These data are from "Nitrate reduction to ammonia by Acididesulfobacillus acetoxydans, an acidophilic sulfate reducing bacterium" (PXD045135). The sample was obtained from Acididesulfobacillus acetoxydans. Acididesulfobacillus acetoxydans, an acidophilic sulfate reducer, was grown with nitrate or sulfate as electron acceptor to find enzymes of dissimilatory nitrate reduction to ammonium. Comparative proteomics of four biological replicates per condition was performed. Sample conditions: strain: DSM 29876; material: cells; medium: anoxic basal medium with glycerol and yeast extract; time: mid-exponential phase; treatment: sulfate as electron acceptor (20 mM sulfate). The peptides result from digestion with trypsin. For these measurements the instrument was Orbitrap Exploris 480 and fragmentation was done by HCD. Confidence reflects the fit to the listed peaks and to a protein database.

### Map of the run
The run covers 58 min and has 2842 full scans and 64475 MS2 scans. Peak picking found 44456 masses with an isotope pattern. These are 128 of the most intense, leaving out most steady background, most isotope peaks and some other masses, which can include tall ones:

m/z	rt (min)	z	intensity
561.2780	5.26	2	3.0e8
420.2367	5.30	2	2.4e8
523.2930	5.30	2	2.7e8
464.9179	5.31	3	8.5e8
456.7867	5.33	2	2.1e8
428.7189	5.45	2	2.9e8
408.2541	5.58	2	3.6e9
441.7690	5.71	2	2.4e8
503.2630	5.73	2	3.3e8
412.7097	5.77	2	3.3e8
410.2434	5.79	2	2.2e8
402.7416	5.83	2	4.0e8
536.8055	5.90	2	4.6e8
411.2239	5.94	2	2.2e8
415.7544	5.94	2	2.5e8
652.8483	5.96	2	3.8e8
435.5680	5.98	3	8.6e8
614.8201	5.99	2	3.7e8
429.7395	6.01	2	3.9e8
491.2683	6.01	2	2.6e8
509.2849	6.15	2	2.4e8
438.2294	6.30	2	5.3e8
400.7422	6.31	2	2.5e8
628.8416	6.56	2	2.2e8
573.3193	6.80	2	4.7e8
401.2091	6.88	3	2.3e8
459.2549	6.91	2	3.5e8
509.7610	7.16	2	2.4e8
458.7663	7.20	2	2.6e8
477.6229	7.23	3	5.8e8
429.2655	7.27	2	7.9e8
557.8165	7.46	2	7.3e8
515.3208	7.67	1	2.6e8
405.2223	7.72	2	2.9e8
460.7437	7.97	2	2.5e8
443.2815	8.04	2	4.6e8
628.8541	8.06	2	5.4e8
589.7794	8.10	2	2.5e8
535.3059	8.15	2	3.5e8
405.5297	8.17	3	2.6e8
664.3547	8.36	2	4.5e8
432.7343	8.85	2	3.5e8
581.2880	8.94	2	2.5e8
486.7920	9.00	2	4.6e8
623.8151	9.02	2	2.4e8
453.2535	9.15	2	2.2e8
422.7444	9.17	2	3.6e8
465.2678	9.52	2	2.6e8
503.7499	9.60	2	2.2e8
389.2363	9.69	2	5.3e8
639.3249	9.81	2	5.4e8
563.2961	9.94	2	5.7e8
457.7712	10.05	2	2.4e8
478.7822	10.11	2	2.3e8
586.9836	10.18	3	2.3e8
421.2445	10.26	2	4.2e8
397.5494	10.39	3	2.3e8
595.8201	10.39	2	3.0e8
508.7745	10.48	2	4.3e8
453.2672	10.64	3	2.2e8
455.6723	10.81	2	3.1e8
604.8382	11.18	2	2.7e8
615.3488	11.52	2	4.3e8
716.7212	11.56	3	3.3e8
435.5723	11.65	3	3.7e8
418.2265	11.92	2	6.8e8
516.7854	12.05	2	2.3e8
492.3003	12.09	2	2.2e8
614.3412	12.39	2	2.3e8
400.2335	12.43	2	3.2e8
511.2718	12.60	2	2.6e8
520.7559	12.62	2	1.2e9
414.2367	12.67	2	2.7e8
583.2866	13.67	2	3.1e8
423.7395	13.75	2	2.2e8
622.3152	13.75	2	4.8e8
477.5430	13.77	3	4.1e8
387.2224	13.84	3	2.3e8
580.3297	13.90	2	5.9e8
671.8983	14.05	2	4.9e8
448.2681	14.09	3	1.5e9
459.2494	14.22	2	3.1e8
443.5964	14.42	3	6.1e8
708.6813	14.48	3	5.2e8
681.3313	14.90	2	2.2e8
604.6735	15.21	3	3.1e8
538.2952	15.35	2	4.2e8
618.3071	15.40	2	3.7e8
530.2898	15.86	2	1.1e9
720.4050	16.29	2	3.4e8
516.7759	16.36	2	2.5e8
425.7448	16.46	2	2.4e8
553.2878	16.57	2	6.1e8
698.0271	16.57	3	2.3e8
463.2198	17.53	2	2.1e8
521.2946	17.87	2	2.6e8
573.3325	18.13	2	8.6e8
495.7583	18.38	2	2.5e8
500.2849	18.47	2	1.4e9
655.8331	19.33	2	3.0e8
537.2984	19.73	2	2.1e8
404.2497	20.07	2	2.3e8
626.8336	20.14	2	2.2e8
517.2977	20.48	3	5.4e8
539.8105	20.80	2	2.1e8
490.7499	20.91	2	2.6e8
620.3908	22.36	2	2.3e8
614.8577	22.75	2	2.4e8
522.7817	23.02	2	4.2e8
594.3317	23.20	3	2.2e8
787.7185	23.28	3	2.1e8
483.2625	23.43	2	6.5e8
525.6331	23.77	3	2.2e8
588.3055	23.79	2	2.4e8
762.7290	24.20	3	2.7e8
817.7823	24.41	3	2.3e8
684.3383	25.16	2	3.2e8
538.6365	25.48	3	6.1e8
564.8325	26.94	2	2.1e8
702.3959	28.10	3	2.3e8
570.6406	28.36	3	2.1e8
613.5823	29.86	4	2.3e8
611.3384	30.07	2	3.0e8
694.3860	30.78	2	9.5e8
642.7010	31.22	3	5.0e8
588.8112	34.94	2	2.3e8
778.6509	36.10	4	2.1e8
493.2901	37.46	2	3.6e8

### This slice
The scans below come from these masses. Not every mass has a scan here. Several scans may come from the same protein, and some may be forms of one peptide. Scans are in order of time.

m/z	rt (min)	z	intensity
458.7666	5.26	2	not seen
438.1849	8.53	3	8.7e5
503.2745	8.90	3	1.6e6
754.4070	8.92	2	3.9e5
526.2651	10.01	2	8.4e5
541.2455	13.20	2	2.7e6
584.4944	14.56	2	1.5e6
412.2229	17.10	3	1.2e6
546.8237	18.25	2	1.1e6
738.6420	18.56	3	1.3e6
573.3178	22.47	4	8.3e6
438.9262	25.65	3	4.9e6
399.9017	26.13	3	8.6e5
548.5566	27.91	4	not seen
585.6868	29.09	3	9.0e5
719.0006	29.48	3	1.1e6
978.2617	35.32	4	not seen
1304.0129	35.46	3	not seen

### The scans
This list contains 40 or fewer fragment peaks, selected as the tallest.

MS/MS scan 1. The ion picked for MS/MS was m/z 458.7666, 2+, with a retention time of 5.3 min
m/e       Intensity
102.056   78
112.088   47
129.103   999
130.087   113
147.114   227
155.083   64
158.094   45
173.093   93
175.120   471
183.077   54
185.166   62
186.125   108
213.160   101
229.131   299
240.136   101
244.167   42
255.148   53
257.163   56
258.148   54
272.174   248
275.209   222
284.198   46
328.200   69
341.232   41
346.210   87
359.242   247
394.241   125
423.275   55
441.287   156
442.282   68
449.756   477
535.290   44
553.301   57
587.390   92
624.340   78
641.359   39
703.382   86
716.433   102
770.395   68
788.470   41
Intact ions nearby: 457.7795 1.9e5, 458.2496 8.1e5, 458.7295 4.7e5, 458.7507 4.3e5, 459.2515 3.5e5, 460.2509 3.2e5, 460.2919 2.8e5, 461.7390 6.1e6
Assignments:
* 147.11 = y1 +K
* 346.21 = y3 +AQ
* 587.39 = y5 +KL
* 716.43 = y6 +E
* 394.24 = y7^2 +A
* 129.10 = y1-18
* 130.09 = y1-17
* 257.16 = y2-18
* 258.15 = y2-17
* 328.20 = y3-18
* 441.29 = y4-18
* 183.08 = b2-18
* 553.30 = b5-18
* 624.34 = b6-18
* 102.06 = a1
* 173.09 = a2
* 449.76 = parent-18^2
Top candidate: EAEKLAQK
Confidence in the match: fairly confident
Also possible: none found

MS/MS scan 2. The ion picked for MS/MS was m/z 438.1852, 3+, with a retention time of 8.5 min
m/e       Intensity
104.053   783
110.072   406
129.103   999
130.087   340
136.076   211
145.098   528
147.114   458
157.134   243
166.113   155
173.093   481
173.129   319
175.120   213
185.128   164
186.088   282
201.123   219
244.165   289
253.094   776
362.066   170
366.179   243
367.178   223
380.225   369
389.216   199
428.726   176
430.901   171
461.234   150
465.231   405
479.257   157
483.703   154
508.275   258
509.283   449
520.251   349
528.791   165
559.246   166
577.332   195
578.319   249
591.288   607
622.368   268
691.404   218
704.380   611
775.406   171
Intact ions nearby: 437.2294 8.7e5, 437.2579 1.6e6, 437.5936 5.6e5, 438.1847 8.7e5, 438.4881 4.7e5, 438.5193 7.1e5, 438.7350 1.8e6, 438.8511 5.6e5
Assignments: -
Top candidate: not identified

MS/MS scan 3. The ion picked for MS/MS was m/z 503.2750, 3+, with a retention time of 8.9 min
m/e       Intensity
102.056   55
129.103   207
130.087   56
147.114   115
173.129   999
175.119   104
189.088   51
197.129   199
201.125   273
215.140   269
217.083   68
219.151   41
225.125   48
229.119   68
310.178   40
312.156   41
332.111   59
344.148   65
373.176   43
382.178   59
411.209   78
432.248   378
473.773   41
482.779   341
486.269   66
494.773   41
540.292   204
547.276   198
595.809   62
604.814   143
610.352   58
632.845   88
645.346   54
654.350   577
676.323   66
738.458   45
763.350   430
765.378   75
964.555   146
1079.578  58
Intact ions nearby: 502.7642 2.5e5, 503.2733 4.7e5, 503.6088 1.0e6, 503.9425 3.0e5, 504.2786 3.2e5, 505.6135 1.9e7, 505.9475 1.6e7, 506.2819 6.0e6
Assignments:
* 147.11 = y1 +K
* 310.18 = y2 +Y
* 610.35 = y5 +AKT
* 738.46 = y6 +K
* 964.56 = y8 +PE
* 482.78 = y8^2
* 1079.58 = y9 +D
* 540.29 = y9^2
* 604.81 = y10^2 +E
* 654.35 = y11^2 +V
* 201.13 = b2 +SI
* 129.10 = y1-18
* 130.09 = y1-17
* 473.77 = y8-18^2
* 595.81 = y10-18^2
* 645.35 = y11-18^2
* 173.13 = a2
* 229.12 = internal-VE
* 344.15 = internal-VED
* 102.06 = imm(E)
Top candidate: SIVEDPEKAKTYK
Confidence in the match: confident
Also possible: none found

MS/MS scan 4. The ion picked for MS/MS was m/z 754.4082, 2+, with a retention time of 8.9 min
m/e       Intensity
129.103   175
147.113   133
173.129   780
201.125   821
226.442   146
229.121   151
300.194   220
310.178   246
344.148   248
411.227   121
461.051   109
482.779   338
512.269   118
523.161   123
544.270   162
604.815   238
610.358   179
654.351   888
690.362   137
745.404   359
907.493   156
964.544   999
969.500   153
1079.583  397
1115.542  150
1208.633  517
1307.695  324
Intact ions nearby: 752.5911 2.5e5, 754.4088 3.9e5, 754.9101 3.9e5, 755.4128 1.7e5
The same neutral mass as scan 3, in a different charge state and at about the same time. The peaks in common include that scan's y1, y2, y5, y8, y8^2, y9, y10^2 and y11^2.
Assignments:
* 147.11 = y1 +K
* 310.18 = y2 +Y
* 411.23 = y3 +T
* 610.36 = y5 +AK
* 964.54 = y8 +PEK
* 482.78 = y8^2
* 1079.58 = y9 +D
* 1208.63 = y10 +E
* 604.82 = y10^2
* 1307.70 = y11 +V
* 654.35 = y11^2
* 201.13 = b2 +SI
* 300.19 = b3 +V
* 544.27 = b5 +ED
* 969.50 = b9
* 129.10 = y1-18
* 173.13 = a2
* 745.40 = parent-18^2
* 229.12 = internal-VE
* 344.15 = internal-VED
Top candidate: SIVEDPEKAKTYK
Confidence in the match: confident
Also possible: none found

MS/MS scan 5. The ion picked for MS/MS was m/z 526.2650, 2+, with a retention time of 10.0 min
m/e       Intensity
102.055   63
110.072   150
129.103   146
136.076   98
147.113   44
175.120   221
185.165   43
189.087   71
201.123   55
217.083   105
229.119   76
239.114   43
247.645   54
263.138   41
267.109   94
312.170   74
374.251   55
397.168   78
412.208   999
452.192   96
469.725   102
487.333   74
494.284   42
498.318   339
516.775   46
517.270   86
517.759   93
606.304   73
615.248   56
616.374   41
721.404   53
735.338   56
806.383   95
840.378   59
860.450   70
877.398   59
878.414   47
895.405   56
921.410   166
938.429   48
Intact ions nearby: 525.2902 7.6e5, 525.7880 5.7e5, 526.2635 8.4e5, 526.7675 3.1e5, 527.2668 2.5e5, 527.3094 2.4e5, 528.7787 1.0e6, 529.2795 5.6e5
Assignments:
* 175.12 = y1 +R
* 494.28 = y3 +YR
* 312.17 = y4^2 +E
* 412.21 = y6^2 +AE
* 938.43 = y7 +D
* 469.73 = y7^2
* 229.12 = b2 +ID
* 877.40 = b7
* 606.30 = y4-17
* 735.34 = y5-17
* 806.38 = y6-17
* 921.41 = y7-17
* 201.12 = a2
* 102.06 = imm(E)
* 136.08 = imm(Y)
Top candidate: IDAEEYRR
Confidence in the match: confident
Also possible: none found

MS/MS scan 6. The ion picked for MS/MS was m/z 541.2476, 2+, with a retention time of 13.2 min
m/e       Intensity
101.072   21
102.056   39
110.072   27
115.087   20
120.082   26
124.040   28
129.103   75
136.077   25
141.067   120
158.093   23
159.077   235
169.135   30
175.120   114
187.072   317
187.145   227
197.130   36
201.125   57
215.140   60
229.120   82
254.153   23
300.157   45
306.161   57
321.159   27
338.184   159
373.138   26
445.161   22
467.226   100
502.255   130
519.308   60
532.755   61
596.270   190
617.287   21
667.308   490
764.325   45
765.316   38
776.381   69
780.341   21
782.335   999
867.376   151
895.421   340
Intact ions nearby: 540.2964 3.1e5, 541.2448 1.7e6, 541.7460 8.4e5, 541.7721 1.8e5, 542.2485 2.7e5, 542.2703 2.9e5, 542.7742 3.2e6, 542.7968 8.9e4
Assignments:
* 175.12 = y1 +R
* 338.18 = y2 +Y
* 467.23 = y3 +E
* 596.27 = y4 +E
* 667.31 = y5 +A
* 782.34 = y6 +D
* 895.42 = y7 +I
* 187.07 = b2 +GE
* 300.16 = b3 +I
* 158.09 = y1-17
* 321.16 = y2-17
* 764.33 = y6-18
* 765.32 = y6-17
* 159.08 = a2
* 201.13 = internal-ID-28
* 229.12 = internal-ID
* 445.16 = internal-DAEE
* 102.06 = imm(E)
* 136.08 = imm(Y)
Top candidate: GEIDAEEYR
Confidence in the match: confident
Also possible: none found

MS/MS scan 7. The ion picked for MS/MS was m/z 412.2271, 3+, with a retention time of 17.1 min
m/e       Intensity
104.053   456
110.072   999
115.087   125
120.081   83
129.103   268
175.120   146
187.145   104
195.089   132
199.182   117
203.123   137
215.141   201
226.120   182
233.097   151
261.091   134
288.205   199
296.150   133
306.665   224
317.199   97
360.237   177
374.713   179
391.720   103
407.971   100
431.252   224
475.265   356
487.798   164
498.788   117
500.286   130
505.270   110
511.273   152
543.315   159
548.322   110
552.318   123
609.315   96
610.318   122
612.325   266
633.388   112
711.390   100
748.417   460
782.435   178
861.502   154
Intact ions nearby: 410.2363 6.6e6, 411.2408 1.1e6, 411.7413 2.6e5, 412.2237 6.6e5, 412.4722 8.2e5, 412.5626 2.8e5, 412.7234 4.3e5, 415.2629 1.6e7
Assignments:
* 175.12 = y1 +R
* 633.39 = y5
* 317.20 = y5^2
* 748.42 = y6 +D
* 374.71 = y6^2
* 861.50 = y7 +I
* 431.25 = y7^2
* 487.80 = y8^2 +L
* 552.32 = y9^2 +E
* 261.09 = b2 +ME
* 543.32 = y9-18^2
* 233.10 = a2
* 104.05 = imm(M)
Top candidate: MELIDAMKKR
Confidence in the match: confident
Also possible: none found

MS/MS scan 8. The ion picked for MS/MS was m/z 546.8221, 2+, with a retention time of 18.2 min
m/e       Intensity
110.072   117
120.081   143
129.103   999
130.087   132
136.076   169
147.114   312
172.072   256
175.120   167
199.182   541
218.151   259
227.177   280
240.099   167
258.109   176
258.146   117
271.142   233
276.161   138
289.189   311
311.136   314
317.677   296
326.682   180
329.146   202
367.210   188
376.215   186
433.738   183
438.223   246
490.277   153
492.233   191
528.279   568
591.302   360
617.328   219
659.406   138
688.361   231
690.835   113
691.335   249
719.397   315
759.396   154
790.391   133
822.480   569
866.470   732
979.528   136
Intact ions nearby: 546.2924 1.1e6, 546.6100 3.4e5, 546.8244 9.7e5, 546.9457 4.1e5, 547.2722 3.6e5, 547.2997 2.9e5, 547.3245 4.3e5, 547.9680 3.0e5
Assignments:
* 147.11 = y1 +K
* 492.23 = y4 +SEE
* 591.30 = y5 +V
* 719.40 = y6 +K
* 866.47 = y7 +F
* 433.74 = y7^2
* 490.28 = y8^2 +L
* 227.18 = b2 +LL
* 129.10 = y1-18
* 130.09 = y1-17
* 258.15 = y2-18
* 199.18 = a2
* 120.08 = imm(F)
Top candidate: LLFKVSEEK
Confidence in the match: confident
Also possible: none found

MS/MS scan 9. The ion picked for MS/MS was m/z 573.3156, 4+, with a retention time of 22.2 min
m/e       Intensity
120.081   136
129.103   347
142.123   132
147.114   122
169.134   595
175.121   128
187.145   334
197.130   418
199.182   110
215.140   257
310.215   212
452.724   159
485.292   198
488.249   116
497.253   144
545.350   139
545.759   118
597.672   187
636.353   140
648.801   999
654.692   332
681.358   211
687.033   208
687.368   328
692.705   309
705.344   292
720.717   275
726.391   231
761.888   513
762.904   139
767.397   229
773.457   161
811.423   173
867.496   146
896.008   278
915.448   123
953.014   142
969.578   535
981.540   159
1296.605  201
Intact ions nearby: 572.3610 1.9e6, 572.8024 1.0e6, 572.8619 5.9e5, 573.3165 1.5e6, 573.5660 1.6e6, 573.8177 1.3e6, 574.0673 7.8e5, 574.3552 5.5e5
Assignments:
* 175.12 = y1 +R
* 545.35 = y4 +LKE
* 773.46 = y6 +DI
* 969.58 = y8 +PV
* 485.29 = y8^2
* 867.50 = y15^2
* 896.01 = y16^2 +G
* 597.67 = y16^3
* 953.01 = y17^2 +N
* 981.54 = y18^2 +G
* 654.69 = y18^3
* 692.71 = y19^3 +N
* 726.39 = y20^3 +T
* 215.14 = b2 +IT
* 197.13 = b2-18
* 187.15 = a2
Top candidate: ITNGNGGSHVRIDPVDILKER
Confidence in the match: confident
Also possible: none found

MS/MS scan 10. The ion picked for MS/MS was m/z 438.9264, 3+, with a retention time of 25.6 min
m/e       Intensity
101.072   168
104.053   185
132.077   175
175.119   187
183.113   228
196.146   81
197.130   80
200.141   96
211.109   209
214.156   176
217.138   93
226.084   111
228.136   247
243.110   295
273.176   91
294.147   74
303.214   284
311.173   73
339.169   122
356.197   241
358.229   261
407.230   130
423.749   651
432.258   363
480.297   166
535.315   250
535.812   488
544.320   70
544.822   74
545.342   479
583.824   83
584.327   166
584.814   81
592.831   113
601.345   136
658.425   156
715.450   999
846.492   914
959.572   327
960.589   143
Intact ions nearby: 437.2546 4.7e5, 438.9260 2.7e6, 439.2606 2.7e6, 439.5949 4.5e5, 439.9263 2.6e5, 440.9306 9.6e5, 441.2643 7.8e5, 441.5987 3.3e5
Assignments:
* 175.12 = y1 +R
* 303.21 = y2 +K
* 432.26 = y3 +E
* 545.34 = y4 +I
* 273.18 = y4^2
* 658.43 = y5 +L
* 715.45 = y6 +G
* 358.23 = y6^2
* 846.49 = y7 +M
* 423.75 = y7^2
* 959.57 = y8 +I
* 480.30 = y8^2
* 544.32 = y9^2 +Q
* 601.35 = y10^2 +N
* 228.14 = b2 +LN
* 356.20 = b3 +Q
* 535.32 = y9-18^2
* 535.81 = y9-17^2
* 592.83 = y10-17^2
* 211.11 = b2-17
* 339.17 = b3-17
* 200.14 = a2
* 243.11 = internal-NQ
* 101.07 = imm(Q)
* 104.05 = imm(M)
* 544.82 = y9^2 13C
Top candidate: LNQIMGLIEKR
Confidence in the match: confident
Also possible: none found

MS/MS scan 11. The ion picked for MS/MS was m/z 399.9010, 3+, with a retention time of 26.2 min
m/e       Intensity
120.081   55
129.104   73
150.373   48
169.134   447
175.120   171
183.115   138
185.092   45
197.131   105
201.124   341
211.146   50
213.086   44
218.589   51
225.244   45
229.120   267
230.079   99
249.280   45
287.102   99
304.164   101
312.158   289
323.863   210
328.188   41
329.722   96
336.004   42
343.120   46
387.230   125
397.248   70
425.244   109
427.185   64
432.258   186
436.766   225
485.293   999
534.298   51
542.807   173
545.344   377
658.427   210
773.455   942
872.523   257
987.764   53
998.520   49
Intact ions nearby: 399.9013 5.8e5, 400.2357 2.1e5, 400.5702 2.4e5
Relative to scan 9, the neutral mass is about 1092.55 Da lighter. Shared peaks include scan 9's y1, y4, y6 and y8^2.
Assignments:
* 175.12 = y1 +R
* 304.16 = y2 +E
* 432.26 = y3 +K
* 545.34 = y4 +L
* 658.43 = y5 +I
* 329.72 = y5^2
* 773.46 = y6 +D
* 387.23 = y6^2
* 872.52 = y7 +V
* 436.77 = y7^2
* 485.29 = y8^2 +P
* 323.86 = y8^3
* 542.81 = y9^2 +D
* 229.12 = b2 +ID
* 425.24 = b4 +PV
* 534.30 = y9-17^2
* 201.12 = a2
* 397.25 = a4
* 169.13 = internal-PV-28
* 185.09 = internal-DP-28
* 197.13 = internal-PV
* 213.09 = internal-DP
* 312.16 = internal-DPV
* 328.19 = internal-VDI
* 427.19 = internal-DPVD
Top candidate: IDPVDILKER
Confidence in the match: confident
Also possible: none found

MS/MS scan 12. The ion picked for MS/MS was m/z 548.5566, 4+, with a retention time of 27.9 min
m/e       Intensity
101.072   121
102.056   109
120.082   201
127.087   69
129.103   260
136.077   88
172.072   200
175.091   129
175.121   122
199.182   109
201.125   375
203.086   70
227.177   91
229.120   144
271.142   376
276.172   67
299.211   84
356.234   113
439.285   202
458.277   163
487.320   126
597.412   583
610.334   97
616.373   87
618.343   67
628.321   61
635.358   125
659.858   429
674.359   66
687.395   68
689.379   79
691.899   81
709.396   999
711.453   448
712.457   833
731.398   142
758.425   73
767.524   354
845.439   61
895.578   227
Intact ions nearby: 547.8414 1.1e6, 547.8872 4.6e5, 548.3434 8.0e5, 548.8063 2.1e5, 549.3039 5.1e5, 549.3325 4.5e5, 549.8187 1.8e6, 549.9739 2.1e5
Assignments:
* 487.32 = y4
* 616.37 = y5 +E
* 731.40 = y6 +D
* 845.44 = y15^2
* 227.18 = b2 +LL
* 674.36 = b12^2
* 129.10 = y1-18
* 356.23 = b3-18
* 199.18 = a2
* 101.07 = imm(Q)
* 102.06 = imm(E)
* 120.08 = imm(F)
Top candidate: LLFKVSEEKDSALDEIQVK
Confidence in the match: fairly confident
Also possible: none found

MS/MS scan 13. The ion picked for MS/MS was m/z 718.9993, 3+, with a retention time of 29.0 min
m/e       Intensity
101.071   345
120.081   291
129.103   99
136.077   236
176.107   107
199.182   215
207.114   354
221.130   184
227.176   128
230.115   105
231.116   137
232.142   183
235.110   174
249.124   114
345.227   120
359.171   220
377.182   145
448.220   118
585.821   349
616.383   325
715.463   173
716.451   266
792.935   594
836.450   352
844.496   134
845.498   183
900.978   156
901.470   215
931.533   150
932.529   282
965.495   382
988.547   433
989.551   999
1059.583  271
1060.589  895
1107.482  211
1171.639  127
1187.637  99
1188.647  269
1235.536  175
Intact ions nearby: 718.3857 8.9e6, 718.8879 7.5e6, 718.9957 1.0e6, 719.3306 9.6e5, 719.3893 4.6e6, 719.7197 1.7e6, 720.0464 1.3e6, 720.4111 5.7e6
Assignments: -
Top candidate: none found

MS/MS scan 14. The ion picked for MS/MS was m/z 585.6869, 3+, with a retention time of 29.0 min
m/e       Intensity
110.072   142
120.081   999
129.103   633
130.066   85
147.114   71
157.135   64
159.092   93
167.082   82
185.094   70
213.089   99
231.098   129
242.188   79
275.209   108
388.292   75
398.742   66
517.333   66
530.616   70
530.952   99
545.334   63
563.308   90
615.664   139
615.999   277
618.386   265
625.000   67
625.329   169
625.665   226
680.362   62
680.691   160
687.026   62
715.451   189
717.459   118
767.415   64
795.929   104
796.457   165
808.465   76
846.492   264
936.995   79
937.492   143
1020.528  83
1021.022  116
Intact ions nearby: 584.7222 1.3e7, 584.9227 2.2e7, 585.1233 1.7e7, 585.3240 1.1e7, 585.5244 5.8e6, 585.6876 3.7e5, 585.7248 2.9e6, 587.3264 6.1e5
Relative to scan 10, this peptide measures about 440.28 Da heavier. Shared peaks include that scan's y4, y6 and y7.
Assignments:
* 545.33 = y4
* 715.45 = y6 +GL
* 846.49 = y7 +M
* 796.46 = b7
* 398.74 = b7^2
* 157.14 = a2
Top candidate: LAQKLNQIMGLIEKR
Confidence in the match: fairly confident
Also possible: none found

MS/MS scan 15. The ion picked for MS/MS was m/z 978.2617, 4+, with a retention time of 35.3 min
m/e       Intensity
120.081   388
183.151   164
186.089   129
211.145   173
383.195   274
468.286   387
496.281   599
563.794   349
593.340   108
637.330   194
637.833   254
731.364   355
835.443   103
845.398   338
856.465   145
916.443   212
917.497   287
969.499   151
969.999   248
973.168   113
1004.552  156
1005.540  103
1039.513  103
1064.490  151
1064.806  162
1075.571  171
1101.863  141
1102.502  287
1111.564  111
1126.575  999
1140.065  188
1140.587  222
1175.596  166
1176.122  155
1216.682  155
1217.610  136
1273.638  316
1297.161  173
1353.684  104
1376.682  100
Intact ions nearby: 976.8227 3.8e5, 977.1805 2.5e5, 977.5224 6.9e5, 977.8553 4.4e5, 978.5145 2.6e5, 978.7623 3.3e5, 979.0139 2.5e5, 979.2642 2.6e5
Assignments:
* 731.36 = y7
* 845.40 = y8 +N
* 916.44 = y9 +A
* 1126.58 = y11 +PL
* 563.79 = y11^2
* 1273.64 = y12 +F
* 637.33 = y12^2
* 211.15 = b2 +PI
* 383.20 = b4 +DG
* 496.28 = b5 +L
* 593.34 = b6 +P
* 1004.55 = b10
* 183.15 = a2
* 468.29 = a5
* 186.09 = internal-QG
* 120.08 = imm(F)
* 637.83 = y12^2 13C
Top candidate: PIDGLPPVQSPQQQLLQQQEQGQVFPLANPASEEAK
Confidence in the match: fairly confident
Also possible: none found

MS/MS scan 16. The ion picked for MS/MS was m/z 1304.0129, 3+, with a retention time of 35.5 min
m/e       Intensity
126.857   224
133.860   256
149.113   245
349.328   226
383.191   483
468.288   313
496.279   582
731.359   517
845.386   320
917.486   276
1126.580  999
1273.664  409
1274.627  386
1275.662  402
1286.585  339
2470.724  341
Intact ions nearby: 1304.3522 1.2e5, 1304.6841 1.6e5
Same neutral mass as scan 15, in a different charge state and at about the same time. The peaks in common include scan 15's b4, b5, y7, y8, y11 and y12.
Assignments:
* 731.36 = y7
* 845.39 = y8 +N
* 1126.58 = y11 +PLA
* 1273.66 = y12 +F
* 383.19 = b4
* 496.28 = b5 +L
Top candidate: PIDGLPPVQSPQQQLLQQQEQGQVFPLANPASEEAK
Confidence in the match: tentative
Also possible: none found

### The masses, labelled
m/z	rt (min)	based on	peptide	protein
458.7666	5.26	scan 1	EAEKLAQK	FlaG protein (A0A8S0XD64)
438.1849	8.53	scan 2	unlabelled	-
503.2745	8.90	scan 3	SIVEDPEKAKTYK	nitrate reductase (quinone) (A0A8S0WF62)
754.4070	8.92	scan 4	SIVEDPEKAKTYK	nitrate reductase (quinone) (A0A8S0WF62)
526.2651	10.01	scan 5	IDAEEYRR	SHOCT domain protein (A0A8S0Y357)
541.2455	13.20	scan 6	GEIDAEEYR	SHOCT domain protein (A0A8S0Y357)
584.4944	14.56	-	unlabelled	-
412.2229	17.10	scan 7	MELIDAMKKR	Nitroreductase family (A0A8S0XV88)
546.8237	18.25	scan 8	LLFKVSEEK	FlaG protein (A0A8S0XD64)
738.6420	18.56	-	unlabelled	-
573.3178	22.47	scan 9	ITNGNGGSHVRIDPVDILKER	SHOCT domain protein (A0A8S0Y357)
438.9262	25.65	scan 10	LNQIMGLIEKR	FlaG protein (A0A8S0XD64)
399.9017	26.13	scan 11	IDPVDILKER	SHOCT domain protein (A0A8S0Y357)
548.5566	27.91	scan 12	LLFKVSEEKDSALDEIQVK	FlaG protein (A0A8S0XD64)
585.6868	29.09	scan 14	LAQKLNQIMGLIEKR	FlaG protein (A0A8S0XD64)
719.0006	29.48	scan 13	unlabelled	-
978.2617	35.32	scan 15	PIDGLPPVQSPQQQLLQQQEQGQVFPLANPASEEAK	FlaG protein (A0A8S0XD64)
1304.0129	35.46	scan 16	PIDGLPPVQSPQQQLLQQQEQGQVFPLANPASEEAK (uncertain)	FlaG protein (A0A8S0XD64), if the peptide is right

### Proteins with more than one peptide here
- Scans 1, 8, 10, 12, 14 and 15: 6 peptides of FlaG protein (DEACI_2062, A0A8S0XD64). These scans cover residues 2-37 and 70-107 of its 144 residues. Scan 16 may belong here too.
- Scans 5, 6, 9 and 11: 4 peptides of SHOCT domain protein (DEACI_1590, A0A8S0Y357). These scans cover residues 51-71 and 75-84 of its 91 residues.